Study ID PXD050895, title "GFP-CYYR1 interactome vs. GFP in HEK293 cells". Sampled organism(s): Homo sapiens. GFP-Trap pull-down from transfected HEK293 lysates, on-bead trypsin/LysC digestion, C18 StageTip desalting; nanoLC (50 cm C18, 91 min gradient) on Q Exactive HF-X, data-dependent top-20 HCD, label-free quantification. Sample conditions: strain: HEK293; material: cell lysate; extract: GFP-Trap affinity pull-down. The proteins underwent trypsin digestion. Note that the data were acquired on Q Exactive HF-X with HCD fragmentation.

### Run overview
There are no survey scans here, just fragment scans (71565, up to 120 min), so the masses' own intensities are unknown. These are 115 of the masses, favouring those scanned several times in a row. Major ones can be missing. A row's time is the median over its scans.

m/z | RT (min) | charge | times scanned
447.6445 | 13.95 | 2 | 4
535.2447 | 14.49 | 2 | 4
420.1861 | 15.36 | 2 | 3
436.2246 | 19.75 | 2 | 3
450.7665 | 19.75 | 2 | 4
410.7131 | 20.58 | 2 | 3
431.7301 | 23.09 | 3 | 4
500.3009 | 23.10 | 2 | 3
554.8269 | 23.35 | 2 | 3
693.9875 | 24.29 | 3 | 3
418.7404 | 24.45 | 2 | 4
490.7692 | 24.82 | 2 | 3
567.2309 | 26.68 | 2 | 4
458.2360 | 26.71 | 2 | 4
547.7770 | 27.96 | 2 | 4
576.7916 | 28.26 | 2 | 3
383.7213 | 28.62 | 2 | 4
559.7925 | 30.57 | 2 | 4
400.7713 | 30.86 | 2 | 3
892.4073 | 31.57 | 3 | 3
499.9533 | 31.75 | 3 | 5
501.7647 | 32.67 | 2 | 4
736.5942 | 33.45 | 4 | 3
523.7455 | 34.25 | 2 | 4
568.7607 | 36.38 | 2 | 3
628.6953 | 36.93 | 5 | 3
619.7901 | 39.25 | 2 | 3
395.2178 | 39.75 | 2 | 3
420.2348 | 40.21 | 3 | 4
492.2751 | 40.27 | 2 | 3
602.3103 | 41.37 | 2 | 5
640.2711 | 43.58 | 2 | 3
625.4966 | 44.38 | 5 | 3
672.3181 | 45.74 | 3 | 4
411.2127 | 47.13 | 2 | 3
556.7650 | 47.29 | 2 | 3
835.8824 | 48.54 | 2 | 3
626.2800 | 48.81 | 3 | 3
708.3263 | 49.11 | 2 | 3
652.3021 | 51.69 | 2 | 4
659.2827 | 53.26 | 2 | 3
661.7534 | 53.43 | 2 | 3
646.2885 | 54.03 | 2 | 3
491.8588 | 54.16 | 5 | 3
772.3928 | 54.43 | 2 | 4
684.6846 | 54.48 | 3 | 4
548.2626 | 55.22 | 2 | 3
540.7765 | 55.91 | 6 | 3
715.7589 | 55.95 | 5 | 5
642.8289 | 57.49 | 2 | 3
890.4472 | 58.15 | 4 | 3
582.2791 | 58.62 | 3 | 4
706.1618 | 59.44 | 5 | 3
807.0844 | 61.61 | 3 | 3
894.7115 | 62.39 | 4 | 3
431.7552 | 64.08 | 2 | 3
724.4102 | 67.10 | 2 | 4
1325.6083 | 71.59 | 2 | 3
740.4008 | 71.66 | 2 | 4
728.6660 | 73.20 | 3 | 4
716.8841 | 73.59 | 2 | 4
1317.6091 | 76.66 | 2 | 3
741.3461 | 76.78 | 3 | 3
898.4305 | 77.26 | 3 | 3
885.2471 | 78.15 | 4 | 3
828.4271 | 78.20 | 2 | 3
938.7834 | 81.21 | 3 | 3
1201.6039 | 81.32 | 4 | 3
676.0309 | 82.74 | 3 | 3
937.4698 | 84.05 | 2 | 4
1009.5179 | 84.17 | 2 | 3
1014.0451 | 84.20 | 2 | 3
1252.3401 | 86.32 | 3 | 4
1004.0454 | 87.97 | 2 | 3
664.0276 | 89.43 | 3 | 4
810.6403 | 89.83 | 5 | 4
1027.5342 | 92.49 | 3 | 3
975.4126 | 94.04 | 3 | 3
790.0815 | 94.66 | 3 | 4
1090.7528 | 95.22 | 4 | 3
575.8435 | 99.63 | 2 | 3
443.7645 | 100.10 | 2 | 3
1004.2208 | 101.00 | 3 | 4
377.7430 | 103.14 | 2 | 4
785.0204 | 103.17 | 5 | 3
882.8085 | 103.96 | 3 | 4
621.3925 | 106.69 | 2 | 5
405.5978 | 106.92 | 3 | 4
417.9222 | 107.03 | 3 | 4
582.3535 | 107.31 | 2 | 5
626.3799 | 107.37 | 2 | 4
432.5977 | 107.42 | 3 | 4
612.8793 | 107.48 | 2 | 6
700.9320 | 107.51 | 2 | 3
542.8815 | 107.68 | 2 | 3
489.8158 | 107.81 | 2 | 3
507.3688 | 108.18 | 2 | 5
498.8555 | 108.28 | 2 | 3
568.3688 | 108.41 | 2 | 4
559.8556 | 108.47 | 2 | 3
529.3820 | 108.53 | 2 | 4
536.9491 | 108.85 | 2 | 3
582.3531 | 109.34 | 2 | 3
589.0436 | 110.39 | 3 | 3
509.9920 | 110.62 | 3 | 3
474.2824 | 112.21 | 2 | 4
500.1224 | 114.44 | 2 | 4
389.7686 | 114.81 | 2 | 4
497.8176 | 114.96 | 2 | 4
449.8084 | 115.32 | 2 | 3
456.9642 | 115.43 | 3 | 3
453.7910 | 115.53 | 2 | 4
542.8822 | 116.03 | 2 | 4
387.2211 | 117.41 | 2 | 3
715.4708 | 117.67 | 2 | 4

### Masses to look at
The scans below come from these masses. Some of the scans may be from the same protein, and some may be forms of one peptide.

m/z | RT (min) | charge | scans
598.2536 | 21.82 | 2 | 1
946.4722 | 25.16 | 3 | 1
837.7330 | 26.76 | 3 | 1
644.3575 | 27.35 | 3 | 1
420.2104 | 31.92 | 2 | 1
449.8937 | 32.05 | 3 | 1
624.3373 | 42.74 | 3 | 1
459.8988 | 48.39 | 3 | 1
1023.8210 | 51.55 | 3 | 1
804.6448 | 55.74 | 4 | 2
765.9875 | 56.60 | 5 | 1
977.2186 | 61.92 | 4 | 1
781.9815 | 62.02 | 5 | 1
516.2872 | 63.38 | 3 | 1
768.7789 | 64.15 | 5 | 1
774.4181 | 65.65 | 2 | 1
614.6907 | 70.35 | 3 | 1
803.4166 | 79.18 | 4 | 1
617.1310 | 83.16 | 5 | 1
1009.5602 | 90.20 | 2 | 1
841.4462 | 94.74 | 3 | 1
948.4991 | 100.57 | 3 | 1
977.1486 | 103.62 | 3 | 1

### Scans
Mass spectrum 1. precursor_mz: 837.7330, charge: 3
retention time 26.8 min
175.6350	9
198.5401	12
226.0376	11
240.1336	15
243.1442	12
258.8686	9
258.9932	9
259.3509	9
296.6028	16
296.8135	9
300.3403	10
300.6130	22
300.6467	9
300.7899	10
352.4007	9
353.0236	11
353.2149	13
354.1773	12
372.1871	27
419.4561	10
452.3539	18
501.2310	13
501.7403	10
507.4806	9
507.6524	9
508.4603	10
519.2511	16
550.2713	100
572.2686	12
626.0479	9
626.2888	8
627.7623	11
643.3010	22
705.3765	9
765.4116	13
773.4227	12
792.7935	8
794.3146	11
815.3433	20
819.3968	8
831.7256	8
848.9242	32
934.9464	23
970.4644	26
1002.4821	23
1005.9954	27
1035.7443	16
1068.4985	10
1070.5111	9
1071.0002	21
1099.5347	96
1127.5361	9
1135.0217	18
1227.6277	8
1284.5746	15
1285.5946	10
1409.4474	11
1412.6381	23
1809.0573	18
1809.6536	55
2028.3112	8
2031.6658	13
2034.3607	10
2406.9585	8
Sequence: GGKEEAAGDGPVSEKPPAESVGNGGSK (90%)
Marked peaks:
519.2511,y6
1002.4821,y11
501.7403,y11++
1099.5347,y12 +P
550.2713,y12++
1227.6277,y13 +K
848.9242,y18++
934.9464,y20++ +GD
970.4644,y21++ +A
1005.9954,y22++ +A
1070.5111,y23++ +E
1135.0217,y24++ +E
243.1442,b3 +GGK
372.1871,b4 +E
501.2310,b5 +E
572.2686,b6 +A
643.3010,b7 +A
815.3433,b9 +GD
1068.4985,b12 +GPV
1284.5746,b14 +SE
1412.6381,b15 +K
354.1773,b4-H2O
626.2888,b7-NH3
831.7256,precursor-H2O+++

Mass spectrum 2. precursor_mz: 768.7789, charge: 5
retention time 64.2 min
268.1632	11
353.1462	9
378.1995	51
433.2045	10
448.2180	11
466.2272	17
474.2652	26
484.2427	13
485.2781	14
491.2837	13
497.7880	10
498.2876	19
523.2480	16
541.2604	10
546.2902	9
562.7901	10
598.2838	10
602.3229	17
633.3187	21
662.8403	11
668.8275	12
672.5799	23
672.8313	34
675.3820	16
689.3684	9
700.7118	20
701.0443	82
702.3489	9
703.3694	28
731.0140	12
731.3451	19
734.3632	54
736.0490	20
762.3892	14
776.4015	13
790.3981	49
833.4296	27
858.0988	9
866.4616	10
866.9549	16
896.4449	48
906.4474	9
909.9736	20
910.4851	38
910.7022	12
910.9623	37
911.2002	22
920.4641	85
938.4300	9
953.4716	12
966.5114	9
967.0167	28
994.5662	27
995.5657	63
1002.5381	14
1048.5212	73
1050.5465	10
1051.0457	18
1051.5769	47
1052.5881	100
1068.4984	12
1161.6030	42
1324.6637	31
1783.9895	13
Sequence: SLPAVQSDERLQPLLNHLSHSYTGQDYSTQGNVGK (60%)
Marked peaks:
474.2652,y5
602.3229,y6 +Q
703.3694,y7 +T
790.3981,y8 +S
953.4716,y9 +Y
1068.4984,y10 +D
1324.6637,b12
662.8403,b12++

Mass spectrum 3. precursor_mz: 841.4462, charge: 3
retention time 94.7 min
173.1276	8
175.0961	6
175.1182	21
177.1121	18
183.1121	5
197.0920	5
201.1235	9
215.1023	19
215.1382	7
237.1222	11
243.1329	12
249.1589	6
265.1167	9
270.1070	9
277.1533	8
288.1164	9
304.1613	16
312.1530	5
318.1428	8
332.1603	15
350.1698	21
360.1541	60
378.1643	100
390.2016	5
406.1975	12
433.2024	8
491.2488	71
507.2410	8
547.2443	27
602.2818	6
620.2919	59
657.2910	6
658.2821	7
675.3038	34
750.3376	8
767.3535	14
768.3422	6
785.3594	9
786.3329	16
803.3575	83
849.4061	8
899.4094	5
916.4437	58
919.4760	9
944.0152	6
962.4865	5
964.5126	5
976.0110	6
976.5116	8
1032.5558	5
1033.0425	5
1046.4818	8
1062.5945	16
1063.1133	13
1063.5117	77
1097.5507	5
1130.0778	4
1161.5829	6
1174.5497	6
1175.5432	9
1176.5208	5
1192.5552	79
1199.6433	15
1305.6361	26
Sequence: VTEELLTDNRYLLLVLM[Oxidation]DAER (90%)
Marked peaks:
175.1182,y1 +R
304.1613,y2 +E
750.3376,y6
849.4061,y7 +V
962.4865,y8 +L
919.4760,y15++
976.0110,y16++ +L
1032.5558,y17++ +L
1161.5829,y19++ +EE
201.1235,b2 +VT
944.0152,y16-CH4SO++
183.1121,b2-H2O
312.1530,b3-H2O
173.1276,a2
976.5116,y16++ iso1

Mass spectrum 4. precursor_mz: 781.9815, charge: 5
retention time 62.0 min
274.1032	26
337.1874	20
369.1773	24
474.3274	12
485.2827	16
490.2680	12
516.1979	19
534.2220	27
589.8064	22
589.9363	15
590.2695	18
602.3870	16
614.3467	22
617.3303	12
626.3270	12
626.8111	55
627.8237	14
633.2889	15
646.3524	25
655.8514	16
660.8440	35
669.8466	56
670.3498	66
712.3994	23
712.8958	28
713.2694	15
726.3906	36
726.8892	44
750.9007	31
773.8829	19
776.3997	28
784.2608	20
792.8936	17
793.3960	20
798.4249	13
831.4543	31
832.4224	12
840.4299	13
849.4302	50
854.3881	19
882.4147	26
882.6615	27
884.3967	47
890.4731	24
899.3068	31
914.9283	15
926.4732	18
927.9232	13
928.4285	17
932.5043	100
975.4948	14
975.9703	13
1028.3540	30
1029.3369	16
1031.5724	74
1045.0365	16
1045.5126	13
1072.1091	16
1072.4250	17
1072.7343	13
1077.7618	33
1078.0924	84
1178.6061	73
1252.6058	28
Sequence: NS[Phospho]PVTKTPPRDLPTIPGVTSPSSDEPPMEASQSHLR (40%); NSPVTKT[Phospho]PPRDLPTIPGVTSPSSDEPPMEASQSHLR (10%)
The doubt is over which residue is modified.
Marked peaks (top candidate):
798.4249,y7
1252.6058,y11
626.8111,y11++
884.3967,y16++
589.9363,y16+++
927.9232,y17++ +S
792.8936,b14++
849.4302,b15++ +I
926.4732,b17++ +PG
840.4299,b15-H2O++
590.2695,y16+++ iso1
793.3960,b14++ iso1
928.4285,y17++ iso1

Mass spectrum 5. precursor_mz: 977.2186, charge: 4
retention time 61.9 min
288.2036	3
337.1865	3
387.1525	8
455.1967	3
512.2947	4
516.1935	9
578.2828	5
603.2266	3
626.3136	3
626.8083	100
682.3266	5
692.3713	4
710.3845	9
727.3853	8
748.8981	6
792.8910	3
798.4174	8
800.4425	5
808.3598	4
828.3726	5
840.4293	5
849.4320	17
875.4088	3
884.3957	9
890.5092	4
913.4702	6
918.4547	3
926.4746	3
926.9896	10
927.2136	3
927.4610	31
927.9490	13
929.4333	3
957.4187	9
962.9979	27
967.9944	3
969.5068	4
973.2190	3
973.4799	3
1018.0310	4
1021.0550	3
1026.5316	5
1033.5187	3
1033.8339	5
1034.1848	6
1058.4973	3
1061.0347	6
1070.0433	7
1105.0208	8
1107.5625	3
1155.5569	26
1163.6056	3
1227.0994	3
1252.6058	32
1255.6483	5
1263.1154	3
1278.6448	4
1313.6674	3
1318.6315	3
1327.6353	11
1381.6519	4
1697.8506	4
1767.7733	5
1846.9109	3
Sequence: NS[Phospho]PVTKTPPRDLPTIPGVTSPSSDEPPMEASQSHLR (75%); NSPVTKT[Phospho]PPRDLPTIPGVTSPSSDEPPMEASQSHLR (10%)
The doubt is over which residue is modified.
Marked peaks (top candidate):
288.2036,y2 +LR
512.2947,y4 +SH
727.3853,y6 +SQ
798.4174,y7 +A
927.4610,y8 +E
1058.4973,y9 +M
1155.5569,y10 +P
578.2828,y10++
1252.6058,y11 +P
626.8083,y11++
1381.6519,y12 +E
1767.7733,y16
884.3957,y16++
1105.0208,y21++
1033.5187,y29+++
808.3598,b7
792.8910,b14++
1697.8506,b15 +I
849.4320,b15++
926.4746,b17++ +PG
1026.5316,b19++ +VT
1070.0433,b20++ +S
1263.1154,b24++
1327.6353,b25++ +E
682.3266,y12-H2O++
875.4088,y16-H2O++
710.3845,b7-H3PO4
800.4425,b15-H3PO4++
840.4293,b15-H2O++
1021.0550,b20-H3PO4++
1061.0347,b20-H2O++
1278.6448,b25-H3PO4++
1318.6315,b25-H2O++
387.1525,int PSSD
455.1967,int EPPM
516.1935,int PSSDE

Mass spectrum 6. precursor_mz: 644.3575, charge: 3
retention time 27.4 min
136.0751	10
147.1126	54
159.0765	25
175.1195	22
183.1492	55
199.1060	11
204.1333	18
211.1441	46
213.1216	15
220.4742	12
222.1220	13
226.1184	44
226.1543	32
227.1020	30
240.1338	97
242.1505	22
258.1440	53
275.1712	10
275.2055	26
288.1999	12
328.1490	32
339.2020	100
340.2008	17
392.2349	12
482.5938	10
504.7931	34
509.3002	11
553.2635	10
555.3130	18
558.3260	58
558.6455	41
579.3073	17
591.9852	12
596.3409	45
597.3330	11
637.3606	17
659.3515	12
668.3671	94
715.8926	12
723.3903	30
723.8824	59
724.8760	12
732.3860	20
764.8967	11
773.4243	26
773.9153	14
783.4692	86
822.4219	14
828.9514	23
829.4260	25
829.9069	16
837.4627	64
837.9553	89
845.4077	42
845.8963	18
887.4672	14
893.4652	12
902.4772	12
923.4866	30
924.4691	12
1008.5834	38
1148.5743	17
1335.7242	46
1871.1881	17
Sequence: KEPIQPETPQPKPSVQK (99%)
Marked peaks:
147.1126,y1 +K
275.1712,y2 +Q
558.3260,y5 +PSV
783.4692,y7 +PK
392.2349,y7++
1008.5834,y9 +PQ
504.7931,y9++
555.3130,y10++ +T
1335.7242,y12 +PE
668.3671,y12++
732.3860,y13++ +Q
837.4627,y15++ +PI
558.6455,y15+++
258.1440,b2 +KE
596.3409,b5 +PIQ
822.4219,b7 +PE
923.4866,b8 +T
1148.5743,b10 +PQ
828.9514,b15++
659.3515,y12-H2O++
723.3903,y13-H2O++
723.8824,y13-NH3++
893.4652,y16-NH3++
240.1338,b2-H2O
579.3073,b5-NH3
183.1492,int PI-CO
199.1060,int TP
211.1441,int PI
226.1184,int QP
226.1543,int PK
227.1020,int EP
242.1505,int IQ
328.1490,int PET
339.2020,int PIQ
553.2635,int PETPQ

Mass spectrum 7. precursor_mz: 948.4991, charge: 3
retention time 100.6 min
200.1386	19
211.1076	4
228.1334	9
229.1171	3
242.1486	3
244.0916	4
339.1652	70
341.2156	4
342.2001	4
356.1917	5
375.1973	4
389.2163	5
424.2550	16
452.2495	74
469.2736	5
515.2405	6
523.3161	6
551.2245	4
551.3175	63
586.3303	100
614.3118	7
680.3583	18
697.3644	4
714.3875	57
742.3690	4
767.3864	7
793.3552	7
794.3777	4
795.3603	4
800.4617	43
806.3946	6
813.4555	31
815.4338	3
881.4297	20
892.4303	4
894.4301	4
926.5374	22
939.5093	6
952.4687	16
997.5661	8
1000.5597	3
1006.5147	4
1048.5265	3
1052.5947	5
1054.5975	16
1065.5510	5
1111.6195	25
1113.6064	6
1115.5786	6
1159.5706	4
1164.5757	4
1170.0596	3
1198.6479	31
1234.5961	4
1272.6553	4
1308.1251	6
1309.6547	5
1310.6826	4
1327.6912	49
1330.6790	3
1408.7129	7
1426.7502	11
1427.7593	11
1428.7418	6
Sequence: NESSPIRFDILLDDLDTVPVSTLQR (60%)
Marked peaks:
800.4617,y7
244.0916,b2 +NE
1159.5706,b10
1272.6553,b11 +L
586.3303,y5-H2O
742.3690,b13-NH3++

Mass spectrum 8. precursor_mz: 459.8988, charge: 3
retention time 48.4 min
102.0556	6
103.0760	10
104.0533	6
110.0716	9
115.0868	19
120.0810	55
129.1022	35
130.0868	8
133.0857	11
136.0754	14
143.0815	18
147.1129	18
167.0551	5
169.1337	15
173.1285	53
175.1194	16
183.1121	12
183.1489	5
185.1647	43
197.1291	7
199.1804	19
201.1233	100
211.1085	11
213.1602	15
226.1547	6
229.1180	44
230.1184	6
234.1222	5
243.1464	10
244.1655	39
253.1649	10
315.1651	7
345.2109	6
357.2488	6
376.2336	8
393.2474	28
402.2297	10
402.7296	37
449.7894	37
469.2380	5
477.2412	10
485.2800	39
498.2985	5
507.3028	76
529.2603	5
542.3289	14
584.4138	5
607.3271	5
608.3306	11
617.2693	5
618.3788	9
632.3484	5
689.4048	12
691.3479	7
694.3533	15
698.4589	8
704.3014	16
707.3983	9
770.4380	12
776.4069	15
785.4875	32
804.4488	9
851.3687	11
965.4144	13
Sequence: VLSLNFSECHTK (99%)
Marked peaks:
147.1129,y1 +K
617.2693,y5
704.3014,y6 +S
851.3687,y7 +F
965.4144,y8 +N
213.1602,b2 +VL
129.1022,y1-H2O
130.0868,y1-NH3
185.1647,a2
102.0556,imm E
110.0716,imm H
120.0810,imm F

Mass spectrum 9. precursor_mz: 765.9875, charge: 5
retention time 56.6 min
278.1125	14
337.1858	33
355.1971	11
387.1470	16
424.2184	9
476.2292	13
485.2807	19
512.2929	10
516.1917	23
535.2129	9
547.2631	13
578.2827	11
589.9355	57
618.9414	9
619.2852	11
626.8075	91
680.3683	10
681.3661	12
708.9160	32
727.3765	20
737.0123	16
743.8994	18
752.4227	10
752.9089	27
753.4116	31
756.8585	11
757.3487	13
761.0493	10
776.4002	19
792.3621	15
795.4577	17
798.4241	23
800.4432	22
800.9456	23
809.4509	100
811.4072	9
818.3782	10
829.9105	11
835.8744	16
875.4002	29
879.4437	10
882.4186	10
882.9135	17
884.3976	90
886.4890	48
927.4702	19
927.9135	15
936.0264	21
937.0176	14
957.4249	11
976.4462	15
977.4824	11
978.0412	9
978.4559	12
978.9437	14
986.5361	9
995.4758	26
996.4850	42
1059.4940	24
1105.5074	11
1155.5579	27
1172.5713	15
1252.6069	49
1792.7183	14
Sequence: NSPVTKTPPRDLPTIPGVTSPSSDEPPMEASQSHLR (90%)
Marked peaks:
512.2929,y4
727.3765,y6 +SQ
798.4241,y7 +A
927.4702,y8 +E
1155.5579,y10 +PM
578.2827,y10++
1252.6069,y11 +P
626.8075,y11++
792.3621,y14++ +SDE
835.8744,y15++ +S
884.3976,y16++ +P
589.9355,y16+++
927.9135,y17++ +S
618.9414,y17+++
978.4559,y18++ +T
737.0123,y21+++ +PGV
752.9089,b14++
809.4509,b15++ +I
886.4890,b17++ +PG
936.0264,b18++ +V
986.5361,b19++ +T
875.4002,y16-H2O++
743.8994,b14-H2O++
800.4432,b15-H2O++
800.9456,b15-NH3++
978.0412,b19-NH3++
355.1971,int PGVT
516.1917,int PSSDE
680.3683,int PRDLPT
753.4116,b14++ iso1

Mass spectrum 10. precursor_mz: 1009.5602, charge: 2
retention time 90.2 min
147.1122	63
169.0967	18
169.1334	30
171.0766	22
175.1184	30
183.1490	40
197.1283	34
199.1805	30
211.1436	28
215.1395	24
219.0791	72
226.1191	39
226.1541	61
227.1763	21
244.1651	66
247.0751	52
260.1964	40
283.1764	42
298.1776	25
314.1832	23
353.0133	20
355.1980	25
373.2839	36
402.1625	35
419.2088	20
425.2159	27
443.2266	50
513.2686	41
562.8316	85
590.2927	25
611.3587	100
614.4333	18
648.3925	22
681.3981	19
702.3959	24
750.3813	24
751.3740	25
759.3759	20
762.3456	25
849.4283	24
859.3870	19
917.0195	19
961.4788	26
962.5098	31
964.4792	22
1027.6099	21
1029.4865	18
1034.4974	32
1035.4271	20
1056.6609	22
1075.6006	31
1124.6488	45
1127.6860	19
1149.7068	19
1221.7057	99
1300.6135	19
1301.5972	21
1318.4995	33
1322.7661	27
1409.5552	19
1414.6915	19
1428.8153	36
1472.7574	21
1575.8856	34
Sequence: ANKEFGDSLSLEILQIIK (99%)
Marked peaks:
147.1122,y1 +K
260.1964,y2 +I
373.2839,y3 +I
614.4333,y5 +LQ
1056.6609,y9
1428.8153,y13
1575.8856,y14 +F
917.0195,y16++ +KE
314.1832,b3 +ANK
443.2266,b4 +E
590.2927,b5 +F
762.3456,b7 +GD
425.2159,b4-H2O
750.3813,b14-H2O++

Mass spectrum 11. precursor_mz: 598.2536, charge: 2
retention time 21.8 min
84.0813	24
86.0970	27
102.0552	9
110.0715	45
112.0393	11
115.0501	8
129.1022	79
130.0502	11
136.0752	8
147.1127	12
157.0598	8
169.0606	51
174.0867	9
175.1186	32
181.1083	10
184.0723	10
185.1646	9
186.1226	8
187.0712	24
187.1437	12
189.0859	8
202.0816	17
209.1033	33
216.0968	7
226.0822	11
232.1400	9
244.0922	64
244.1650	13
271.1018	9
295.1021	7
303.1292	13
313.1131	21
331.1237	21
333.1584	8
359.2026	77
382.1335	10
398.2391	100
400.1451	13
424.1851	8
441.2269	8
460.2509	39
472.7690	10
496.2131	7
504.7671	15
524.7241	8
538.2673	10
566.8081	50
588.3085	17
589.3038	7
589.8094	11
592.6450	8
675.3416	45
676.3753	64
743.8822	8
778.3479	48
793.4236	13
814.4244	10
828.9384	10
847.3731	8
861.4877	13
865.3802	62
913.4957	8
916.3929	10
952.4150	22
Sequence: [Acetyl]-SGGSSCSQTPSR (99%)
Marked peaks:
175.1186,y1 +R
359.2026,y3 +PS
460.2509,y4 +T
588.3085,y5 +Q
675.3416,y6 +S
778.3479,y7 +C
865.3802,y8 +S
952.4150,y9 +S
130.0502,b1 +[Acetyl]-S
187.0712,b2 +G
244.0922,b3 +G
331.1237,b4 +S
847.3731,y8-H2O
424.1851,y8-H2O++
496.2131,y10-H2O++
524.7241,y11-H2O++
169.0606,b2-H2O
226.0822,b3-H2O
313.1131,b4-H2O
400.1451,b5-H2O
102.0552,a1
216.0968,a3
303.1292,a4
115.0501,int GG
184.0723,int GGS-H2O
202.0816,int GGS

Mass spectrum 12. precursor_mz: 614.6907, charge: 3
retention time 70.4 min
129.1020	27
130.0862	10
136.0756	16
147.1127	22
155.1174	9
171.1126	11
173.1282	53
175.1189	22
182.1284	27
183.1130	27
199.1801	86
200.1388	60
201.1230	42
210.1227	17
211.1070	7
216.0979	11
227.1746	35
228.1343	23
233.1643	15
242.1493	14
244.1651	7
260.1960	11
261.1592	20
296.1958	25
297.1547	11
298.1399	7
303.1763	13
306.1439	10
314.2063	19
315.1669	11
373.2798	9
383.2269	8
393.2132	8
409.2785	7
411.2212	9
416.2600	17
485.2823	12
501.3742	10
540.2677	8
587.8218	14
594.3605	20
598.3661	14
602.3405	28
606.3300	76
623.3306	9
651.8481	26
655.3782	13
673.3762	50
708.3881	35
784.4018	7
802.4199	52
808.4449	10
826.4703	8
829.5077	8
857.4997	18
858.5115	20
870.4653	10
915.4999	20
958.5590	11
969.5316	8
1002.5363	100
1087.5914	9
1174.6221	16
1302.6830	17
Sequence: LLSILGASEEDNVKLLK (99%)
Marked peaks:
147.1127,y1 +K
260.1960,y2 +L
373.2798,y3 +L
501.3742,y4 +K
829.5077,y7 +DNV
958.5590,y8 +E
1087.5914,y9 +E
1174.6221,y10 +S
587.8218,y10++
623.3306,y11++ +A
1302.6830,y12 +G
651.8481,y12++
708.3881,y13++ +L
808.4449,y15++ +SI
227.1746,b2 +LL
314.2063,b3 +S
129.1020,y1-H2O
130.0862,y1-NH3
296.1958,b3-H2O
409.2785,b4-H2O
199.1801,a2
216.0979,int GAS
242.1493,int LGA

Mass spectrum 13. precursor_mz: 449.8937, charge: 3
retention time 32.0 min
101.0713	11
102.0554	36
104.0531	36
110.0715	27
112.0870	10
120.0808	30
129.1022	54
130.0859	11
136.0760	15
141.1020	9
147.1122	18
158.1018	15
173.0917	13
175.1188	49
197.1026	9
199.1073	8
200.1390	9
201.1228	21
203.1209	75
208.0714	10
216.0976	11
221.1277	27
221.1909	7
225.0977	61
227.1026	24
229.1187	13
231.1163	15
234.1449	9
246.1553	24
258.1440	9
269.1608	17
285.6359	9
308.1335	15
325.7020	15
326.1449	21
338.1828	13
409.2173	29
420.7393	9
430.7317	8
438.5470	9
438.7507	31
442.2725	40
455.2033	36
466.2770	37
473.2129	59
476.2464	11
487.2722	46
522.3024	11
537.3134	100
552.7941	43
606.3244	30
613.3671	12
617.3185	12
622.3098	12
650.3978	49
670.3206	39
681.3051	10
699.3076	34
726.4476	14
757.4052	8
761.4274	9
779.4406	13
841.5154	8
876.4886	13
Sequence: NEMLRVETEAR (99%)
Marked peaks:
175.1188,y1 +R
246.1553,y2 +A
476.2464,y4 +TE
430.7317,y7++ +RVE
487.2722,y8++ +L
552.7941,y9++ +M
617.3185,y10++ +E
216.0976,a2
102.0554,imm E
104.0531,imm M
112.0870,imm R-NH3
Likely also present: SHTFPELAYRK (3+), giving y1 147.1122, b2 225.0977, b3 326.1449, y3 466.2770, b4 473.2129, y4 537.3134, y5 650.3978, b6 699.3076, y6 779.4406, y7 876.4886

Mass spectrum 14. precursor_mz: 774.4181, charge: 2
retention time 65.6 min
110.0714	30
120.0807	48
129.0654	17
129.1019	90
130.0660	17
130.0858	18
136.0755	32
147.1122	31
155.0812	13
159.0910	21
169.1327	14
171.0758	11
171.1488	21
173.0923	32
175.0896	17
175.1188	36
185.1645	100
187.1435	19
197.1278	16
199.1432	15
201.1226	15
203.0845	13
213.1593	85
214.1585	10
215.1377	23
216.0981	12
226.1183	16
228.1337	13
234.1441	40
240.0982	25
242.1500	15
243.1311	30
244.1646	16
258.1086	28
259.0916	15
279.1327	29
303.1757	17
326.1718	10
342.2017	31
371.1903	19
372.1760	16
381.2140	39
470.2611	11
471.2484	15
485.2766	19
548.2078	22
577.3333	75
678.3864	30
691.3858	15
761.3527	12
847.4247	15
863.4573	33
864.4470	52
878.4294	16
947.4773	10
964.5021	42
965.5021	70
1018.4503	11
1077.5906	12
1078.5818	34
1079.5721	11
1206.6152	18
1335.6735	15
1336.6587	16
Sequence: VLEQLTGQ[Deamidated]TPVFSK (85%); VLEQ[Deamidated]LTGQTPVFSK (10%)
The doubt is over which residue is modified.
Marked peaks (top candidate):
147.1122,y1 +K
234.1441,y2 +S
381.2140,y3 +F
577.3333,y5 +PV
678.3864,y6 +T
864.4470,y8 +GQ[Deamidated]
965.5021,y9 +T
1078.5818,y10 +L
1335.6735,y12 +EQ
213.1593,b2 +VL
342.2017,b3 +E
470.2611,b4 +Q
129.1019,y1-H2O
130.0858,y1-NH3
847.4247,y8-NH3
947.4773,y9-H2O
185.1645,a2
169.1327,int PV-CO
187.1435,int LT-CO
197.1278,int PV
215.1377,int LT
240.0982,int EQ-H2O
242.1500,int QL
243.1311,int LE
258.1086,int EQ
371.1903,int LEQ
120.0807,imm F

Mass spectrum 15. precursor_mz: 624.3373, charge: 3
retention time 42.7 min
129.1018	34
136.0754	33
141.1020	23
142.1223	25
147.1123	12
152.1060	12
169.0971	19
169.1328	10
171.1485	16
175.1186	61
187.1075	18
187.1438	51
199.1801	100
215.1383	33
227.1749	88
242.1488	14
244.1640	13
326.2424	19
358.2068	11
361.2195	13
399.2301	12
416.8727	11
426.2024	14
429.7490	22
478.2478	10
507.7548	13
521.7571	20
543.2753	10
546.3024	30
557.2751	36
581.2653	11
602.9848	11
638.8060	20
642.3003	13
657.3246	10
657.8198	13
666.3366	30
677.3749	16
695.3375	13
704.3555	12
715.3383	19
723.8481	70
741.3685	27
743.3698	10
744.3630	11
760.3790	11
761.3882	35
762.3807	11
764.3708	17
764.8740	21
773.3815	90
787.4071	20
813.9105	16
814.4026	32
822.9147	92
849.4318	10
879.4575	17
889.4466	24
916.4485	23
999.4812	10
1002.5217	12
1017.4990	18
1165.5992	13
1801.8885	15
Sequence: LLVVDQETDEELRRR (99%)
Marked peaks:
175.1186,y1 +R
244.1640,y3++ +RR
429.7490,y6++ +EEL
666.3366,y10++
723.8481,y11++ +D
773.3815,y12++ +V
822.9147,y13++ +V
879.4575,y14++ +L
227.1749,b2 +LL
326.2424,b3 +V
657.3246,y10-H2O++
657.8198,y10-NH3++
715.3383,y11-NH3++
764.3708,y12-H2O++
764.8740,y12-NH3++
813.9105,y13-H2O++
814.4026,y13-NH3++
762.3807,b13-NH3++
199.1801,a2
Likely also present: LTPASSTHPNLHAYLQGNTQVSR (4+), giving b2 215.1383, y3 361.2195, y7 761.3882, y8 889.4466, y10 1165.5992

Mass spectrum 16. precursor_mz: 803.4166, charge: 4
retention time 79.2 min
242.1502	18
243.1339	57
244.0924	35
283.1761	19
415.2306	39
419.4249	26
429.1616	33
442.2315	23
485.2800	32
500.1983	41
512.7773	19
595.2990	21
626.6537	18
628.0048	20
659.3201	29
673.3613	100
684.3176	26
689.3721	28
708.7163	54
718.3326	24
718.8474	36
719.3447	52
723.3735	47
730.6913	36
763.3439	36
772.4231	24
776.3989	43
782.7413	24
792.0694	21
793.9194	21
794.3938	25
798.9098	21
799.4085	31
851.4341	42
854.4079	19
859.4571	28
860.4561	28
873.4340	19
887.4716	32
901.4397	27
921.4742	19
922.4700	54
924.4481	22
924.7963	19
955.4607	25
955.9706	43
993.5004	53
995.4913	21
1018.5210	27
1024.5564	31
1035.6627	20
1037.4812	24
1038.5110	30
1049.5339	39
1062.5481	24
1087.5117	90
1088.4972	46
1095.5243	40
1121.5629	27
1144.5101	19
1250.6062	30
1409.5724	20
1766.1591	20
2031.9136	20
Sequence: [Gln->pyro-Glu]-QRDYILEGEPGKVSNLQYLHSYLTYIK (60%)
Marked peaks:
887.4716,y7
1024.5564,y8 +H
512.7773,y8++
708.7163,y18+++
659.3201,b5
901.4397,b7 +LE
1087.5117,b9 +GE
955.9706,b17++
798.9098,precursor-H2O++++

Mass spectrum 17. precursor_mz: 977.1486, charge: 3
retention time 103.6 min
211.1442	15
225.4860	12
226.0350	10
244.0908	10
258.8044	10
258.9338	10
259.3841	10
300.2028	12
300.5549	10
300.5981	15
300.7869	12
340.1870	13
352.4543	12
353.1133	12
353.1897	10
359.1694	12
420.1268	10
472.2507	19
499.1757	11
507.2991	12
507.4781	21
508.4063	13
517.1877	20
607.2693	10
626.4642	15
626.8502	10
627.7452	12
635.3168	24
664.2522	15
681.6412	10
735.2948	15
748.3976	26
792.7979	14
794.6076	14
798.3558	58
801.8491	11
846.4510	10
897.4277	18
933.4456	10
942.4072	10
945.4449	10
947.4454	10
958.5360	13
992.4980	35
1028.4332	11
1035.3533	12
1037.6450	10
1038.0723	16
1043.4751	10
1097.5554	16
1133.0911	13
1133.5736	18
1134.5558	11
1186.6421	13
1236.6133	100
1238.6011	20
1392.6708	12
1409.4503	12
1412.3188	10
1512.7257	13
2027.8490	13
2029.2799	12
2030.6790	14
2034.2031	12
Sequence: DSGGEAFAPIPFGGIYLPLEVPASQCHR with an M+1 precursor (90%)
Marked peaks:
798.3558,y7
897.4277,y8 +V
1236.6133,y11 +PLE
992.4980,y18++
1133.0911,y21++ +API
517.1877,b6
664.2522,b7 +F
735.2948,b8 +A
945.4449,b10 +PI
499.1757,b6-H2O
244.0908,int GGE
340.1870,int PLE
359.1694,int PFGG
472.2507,int PFGGI
635.3168,int PFGGIY

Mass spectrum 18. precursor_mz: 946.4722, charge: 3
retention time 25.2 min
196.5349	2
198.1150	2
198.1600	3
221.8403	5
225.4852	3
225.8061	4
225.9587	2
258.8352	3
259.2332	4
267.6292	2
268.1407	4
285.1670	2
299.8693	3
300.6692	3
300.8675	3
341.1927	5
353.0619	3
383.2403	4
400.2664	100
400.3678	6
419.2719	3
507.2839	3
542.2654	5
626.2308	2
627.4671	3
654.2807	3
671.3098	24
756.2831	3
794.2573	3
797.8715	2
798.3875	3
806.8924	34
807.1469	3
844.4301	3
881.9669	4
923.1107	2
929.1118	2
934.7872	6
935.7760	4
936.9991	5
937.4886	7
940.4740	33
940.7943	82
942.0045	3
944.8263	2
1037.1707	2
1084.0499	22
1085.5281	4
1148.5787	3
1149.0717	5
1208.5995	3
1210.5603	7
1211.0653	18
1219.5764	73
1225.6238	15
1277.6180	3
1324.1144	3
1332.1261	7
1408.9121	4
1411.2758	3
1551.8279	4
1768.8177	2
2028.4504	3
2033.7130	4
Sequence: QRQEEPPPGPQRPDQSAAAAGPGDPKR (60%)
Marked peaks:
400.2664,y3 +PKR
1225.6238,y13
1084.0499,y22++
1148.5787,y23++ +E
285.1670,b2 +QR
542.2654,b4 +QE
671.3098,b5 +E
806.8924,b14++
1219.5764,b24++
383.2403,y3-NH3
1208.5995,y13-NH3
268.1407,b2-NH3
654.2807,b5-NH3
798.3875,b14-NH3++
1210.5603,b24-H2O++
1211.0653,b24-NH3++
940.4740,precursor-H2O+++
940.7943,precursor-NH3+++
1149.0717,y23++ iso1

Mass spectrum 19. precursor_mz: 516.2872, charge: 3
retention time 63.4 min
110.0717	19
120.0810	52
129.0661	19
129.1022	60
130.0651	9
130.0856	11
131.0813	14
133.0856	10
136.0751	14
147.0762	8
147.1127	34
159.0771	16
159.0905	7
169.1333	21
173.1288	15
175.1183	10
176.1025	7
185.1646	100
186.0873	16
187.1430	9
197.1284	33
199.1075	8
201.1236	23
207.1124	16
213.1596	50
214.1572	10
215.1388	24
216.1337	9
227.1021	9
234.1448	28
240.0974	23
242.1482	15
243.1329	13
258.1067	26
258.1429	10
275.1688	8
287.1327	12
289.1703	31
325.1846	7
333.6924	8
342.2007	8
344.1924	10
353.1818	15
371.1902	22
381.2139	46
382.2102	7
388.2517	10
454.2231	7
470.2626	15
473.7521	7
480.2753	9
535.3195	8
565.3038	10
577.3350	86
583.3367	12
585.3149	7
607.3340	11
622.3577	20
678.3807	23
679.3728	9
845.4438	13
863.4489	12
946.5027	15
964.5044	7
Against scan 14, the neutral mass is about 0.98 Da lighter. Shared peaks include scan 14's b2, b3, b4, y1, y2, y3, y5 and y6. Shifted by that mass: that scan's y8 to 863.4489, y9 to 964.5044.
Sequence: VLEQLTGQTPVFSK (99%)
Marked peaks:
147.1127,y1 +K
234.1448,y2 +S
381.2139,y3 +F
480.2753,y4 +V
577.3350,y5 +P
289.1703,y5++
678.3807,y6 +T
863.4489,y8 +GQ
964.5044,y9 +T
213.1596,b2 +VL
342.2007,b3 +E
470.2626,b4 +Q
583.3367,b5 +L
129.1022,y1-H2O
130.0856,y1-NH3
216.1337,y2-H2O
845.4438,y8-H2O
946.5027,y9-H2O
473.7521,y9-H2O++
185.1646,a2
131.0813,int TG-CO
159.0771,int TG
169.1333,int PV-CO
186.0873,int GQ
187.1430,int LT-CO
197.1284,int PV
199.1075,int TP
215.1388,int LT
240.0974,int EQ-H2O
242.1482,int QL
243.1329,int LE
258.1067,int EQ
287.1327,int TGQ
353.1818,int LEQ-H2O
371.1902,int LEQ
120.0810,imm F

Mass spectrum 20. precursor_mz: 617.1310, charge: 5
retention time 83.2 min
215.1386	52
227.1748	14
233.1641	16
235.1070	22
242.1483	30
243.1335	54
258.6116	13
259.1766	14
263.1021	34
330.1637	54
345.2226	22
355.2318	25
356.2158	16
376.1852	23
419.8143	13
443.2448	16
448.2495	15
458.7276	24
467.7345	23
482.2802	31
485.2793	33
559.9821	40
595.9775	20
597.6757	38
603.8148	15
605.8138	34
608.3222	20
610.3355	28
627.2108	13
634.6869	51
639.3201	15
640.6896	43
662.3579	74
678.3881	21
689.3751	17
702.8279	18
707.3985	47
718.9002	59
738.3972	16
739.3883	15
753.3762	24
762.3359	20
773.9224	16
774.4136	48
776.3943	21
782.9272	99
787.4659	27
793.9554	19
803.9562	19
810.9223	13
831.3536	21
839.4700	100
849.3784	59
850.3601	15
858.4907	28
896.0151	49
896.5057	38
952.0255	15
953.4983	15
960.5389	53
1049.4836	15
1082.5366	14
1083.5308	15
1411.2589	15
Sequence: ANKEFGDSLSLEILQIIKESQQQHGLR (99%)
Marked peaks:
345.2226,y3 +GLR
482.2802,y4 +H
610.3355,y5 +Q
738.3972,y6 +Q
953.4983,y8 +SQ
1082.5366,y9 +E
605.8138,y10++ +K
662.3579,y11++ +I
718.9002,y12++ +I
782.9272,y13++ +Q
839.4700,y14++ +L
559.9821,y14+++
896.0151,y15++ +I
597.6757,y15+++
960.5389,y16++ +E
640.6896,y16+++
678.3881,y17+++ +L
707.3985,y18+++ +S
762.3359,b7
849.3784,b8 +S
1049.4836,b10 +LS
739.3883,b20+++
773.9224,y13-H2O++
774.4136,y13-NH3++
952.0255,y16-NH3++
831.3536,b8-H2O
215.1386,int LE-CO
227.1748,int IL
242.1483,int LQ
243.1335,int LE
330.1637,int SLE
355.2318,int ILQ
356.2158,int LEI
443.2448,int LSLE
1083.5308,y9 iso1

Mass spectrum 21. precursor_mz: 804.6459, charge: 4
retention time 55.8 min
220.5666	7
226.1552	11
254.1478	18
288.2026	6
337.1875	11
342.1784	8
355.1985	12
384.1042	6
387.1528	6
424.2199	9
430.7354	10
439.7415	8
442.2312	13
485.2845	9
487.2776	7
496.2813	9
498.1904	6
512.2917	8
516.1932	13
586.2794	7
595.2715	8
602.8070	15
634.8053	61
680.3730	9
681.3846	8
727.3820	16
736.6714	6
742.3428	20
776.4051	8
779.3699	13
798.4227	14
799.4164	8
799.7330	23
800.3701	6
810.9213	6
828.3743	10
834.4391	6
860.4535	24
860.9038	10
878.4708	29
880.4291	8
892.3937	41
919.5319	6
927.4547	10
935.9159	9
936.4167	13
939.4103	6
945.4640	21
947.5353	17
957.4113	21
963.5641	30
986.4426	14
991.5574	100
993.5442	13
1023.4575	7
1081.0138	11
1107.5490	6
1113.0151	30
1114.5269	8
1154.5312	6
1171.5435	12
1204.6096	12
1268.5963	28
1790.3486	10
Against scan 9, the neutral mass is about 610.35 Da lighter. Shared peaks include scan 9's y4, y6, y7 and y8.
Sequence: TPPRDLPTIPGVTSPSSDEPPM[Oxidation]EASQSHLR (90%)
Marked peaks:
288.2026,y2 +LR
512.2917,y4 +SH
727.3820,y6 +SQ
798.4227,y7 +A
927.4547,y8 +E
1171.5435,y10 +PM[Oxidation]
586.2794,y10++
1268.5963,y11 +P
634.8053,y11++
800.3701,y14++ +SDE
892.3937,y16++ +PS
595.2715,y16+++
935.9159,y17++ +S
986.4426,y18++ +T
1113.0151,y21++ +PGV
742.3428,y21+++
680.3730,b6
878.4708,b8 +PT
439.7415,b8++
991.5574,b9 +I
496.2813,b9++
1107.5490,y10-CH4SO
1154.5312,y10-NH3
1204.6096,y11-CH4SO
602.8070,y11-CH4SO++
1081.0138,y21-CH4SO++
860.4535,b8-H2O
430.7354,b8-H2O++
487.2776,b9-H2O++
963.5641,a9
254.1478,int PGV
355.1985,int PGVT
387.1528,int PSSD
442.2312,int PGVTS
516.1932,int PSSDE
936.4167,y17++ iso1

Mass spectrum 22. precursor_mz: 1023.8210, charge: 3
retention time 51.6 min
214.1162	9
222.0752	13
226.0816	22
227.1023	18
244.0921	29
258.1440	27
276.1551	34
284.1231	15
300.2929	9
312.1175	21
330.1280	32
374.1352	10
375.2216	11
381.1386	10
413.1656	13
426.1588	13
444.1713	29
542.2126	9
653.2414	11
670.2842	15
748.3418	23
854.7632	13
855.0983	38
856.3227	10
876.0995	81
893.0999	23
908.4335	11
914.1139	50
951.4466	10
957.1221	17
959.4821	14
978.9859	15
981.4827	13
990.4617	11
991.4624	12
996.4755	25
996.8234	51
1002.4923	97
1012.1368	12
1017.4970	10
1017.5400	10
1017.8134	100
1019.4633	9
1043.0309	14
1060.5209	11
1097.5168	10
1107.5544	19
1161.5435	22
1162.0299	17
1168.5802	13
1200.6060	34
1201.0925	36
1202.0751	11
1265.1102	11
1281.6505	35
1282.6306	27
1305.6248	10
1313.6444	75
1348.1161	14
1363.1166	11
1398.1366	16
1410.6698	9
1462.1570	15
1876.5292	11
Sequence: EAENPEGEEKEAATLEVERPLPM[Oxidation]EVEK (90%)
Marked peaks:
276.1551,y2 +EK
375.2216,y3 +V
748.3418,y6 +PM[Oxidation]E
978.9859,y17++
1043.0309,y18++ +K
1107.5544,y19++ +E
1200.6060,y21++ +GE
1265.1102,y22++ +E
1313.6444,y23++ +P
957.1221,y25+++ +EN
330.1280,b3 +EAE
444.1713,b4 +N
856.3227,b8
1161.5435,b21++
1348.1161,b24++ +PM[Oxidation]E
1462.1570,b26++ +VE
258.1440,y2-H2O
312.1175,b3-H2O
426.1588,b4-H2O
653.2414,b6-NH3
1201.0925,b22-H2O++
1017.8134,precursor-H2O+++
284.1231,int PEG
374.1352,int PM[Oxidation]E
413.1656,int PEGE

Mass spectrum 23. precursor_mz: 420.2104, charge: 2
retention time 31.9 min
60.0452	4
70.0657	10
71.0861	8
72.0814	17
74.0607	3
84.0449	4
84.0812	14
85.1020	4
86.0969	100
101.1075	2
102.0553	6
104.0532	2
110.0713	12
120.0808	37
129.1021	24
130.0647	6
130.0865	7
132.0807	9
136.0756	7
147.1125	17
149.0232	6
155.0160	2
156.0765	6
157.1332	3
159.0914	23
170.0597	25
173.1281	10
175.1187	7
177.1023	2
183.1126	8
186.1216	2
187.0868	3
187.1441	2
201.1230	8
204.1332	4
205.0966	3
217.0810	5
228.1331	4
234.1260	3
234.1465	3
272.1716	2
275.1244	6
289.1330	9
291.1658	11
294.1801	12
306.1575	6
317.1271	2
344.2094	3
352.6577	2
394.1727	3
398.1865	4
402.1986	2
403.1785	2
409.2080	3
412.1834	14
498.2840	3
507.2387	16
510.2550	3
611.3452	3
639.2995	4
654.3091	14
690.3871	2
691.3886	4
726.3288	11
Sequence: LSETDFK (99%)
Marked peaks:
147.1125,y1 +K
294.1801,y2 +F
409.2080,y3 +D
510.2550,y4 +T
639.2995,y5 +E
726.3288,y6 +S
201.1230,b2 +LS
129.1021,y1-H2O
130.0865,y1-NH3
183.1126,b2-H2O
173.1281,a2
60.0452,imm S
74.0607,imm T
84.0449,imm E-H2O
84.0812,imm K-NH3
86.0969,imm L/I
101.1075,imm K
102.0553,imm E
120.0808,imm F

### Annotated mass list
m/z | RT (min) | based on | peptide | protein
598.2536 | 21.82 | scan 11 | [Acetyl]-SGGSSCSQTPSR | EIF4EBP1
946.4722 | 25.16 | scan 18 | QRQEEPPPGPQRPDQSAAAAGPGDPKR (uncertain) | TRIR, if the peptide is right
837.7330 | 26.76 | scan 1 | GGKEEAAGDGPVSEKPPAESVGNGGSK | OTUD7B
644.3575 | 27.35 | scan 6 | KEPIQPETPQPKPSVQK | PRIM2
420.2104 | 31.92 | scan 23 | LSETDFK | WTAP
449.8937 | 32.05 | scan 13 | NEMLRVETEAR | ATAD3B
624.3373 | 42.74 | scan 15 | LLVVDQETDEELRRR | NHERF2
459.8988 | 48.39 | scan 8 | VLSLNFSECHTK | G3BP2
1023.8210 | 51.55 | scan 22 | EAENPEGEEKEAATLEVERPLPM[Oxidation]EVEK | HDGF
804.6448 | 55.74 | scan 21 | TPPRDLPTIPGVTSPSSDEPPM[Oxidation]EASQSHLR | EIF4EBP1
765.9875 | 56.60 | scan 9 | NSPVTKTPPRDLPTIPGVTSPSSDEPPMEASQSHLR | EIF4EBP1
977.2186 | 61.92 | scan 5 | NS[Phospho]PVTKTPPRDLPTIPGVTSPSSDEPPMEASQSHLR (site uncertain) | EIF4EBP1
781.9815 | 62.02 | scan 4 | NS[Phospho]PVTKTPPRDLPTIPGVTSPSSDEPPMEASQSHLR (only a guess) | EIF4EBP1, if the peptide is right
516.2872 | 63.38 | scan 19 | VLEQLTGQTPVFSK | RPL11
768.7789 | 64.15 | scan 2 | SLPAVQSDERLQPLLNHLSHSYTGQDYSTQGNVGK (uncertain) | PRIM2, if the peptide is right
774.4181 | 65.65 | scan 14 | VLEQLTGQ[Deamidated]TPVFSK (site uncertain) | RPL11
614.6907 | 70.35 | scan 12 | LLSILGASEEDNVKLLK | FLCN
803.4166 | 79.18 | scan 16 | [Gln->pyro-Glu]-QRDYILEGEPGKVSNLQYLHSYLTYIK (uncertain) | SRP68, if the peptide is right
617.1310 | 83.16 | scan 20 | ANKEFGDSLSLEILQIIKESQQQHGLR | SRP68
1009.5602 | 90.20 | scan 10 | ANKEFGDSLSLEILQIIK | SRP68
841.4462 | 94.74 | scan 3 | VTEELLTDNRYLLLVLM[Oxidation]DAER | SRP68
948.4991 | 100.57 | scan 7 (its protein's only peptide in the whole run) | NESSPIRFDILLDDLDTVPVSTLQR (uncertain) | MPHOSPH9, if the peptide is right (rests on one peptide)
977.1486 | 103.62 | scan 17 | DSGGEAFAPIPFGGIYLPLEVPASQCHR with an M+1 precursor | OTUD7B

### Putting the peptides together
- Scans 1 and 17: 2 peptides of OTU domain-containing protein 7B (OTUD7B, Q6GQQ9). These scans cover residues 320-347 and 561-587 of its 843 residues.
- Scans 3, 10 and 20: 3 peptides of Signal recognition particle subunit SRP68 (SRP68, Q9UHB9). These scans cover residues 50-76 and 113-133 of its 627 residues. Scan 16 may belong here too.
- Scans 5, 9, 11 and 21: 3 peptides of Eukaryotic translation initiation factor 4E-binding protein 1 (EIF4EBP1, Q13541). These scans cover residues 2-13 and 64-99 of its 118 residues. Scan 4 may belong here too.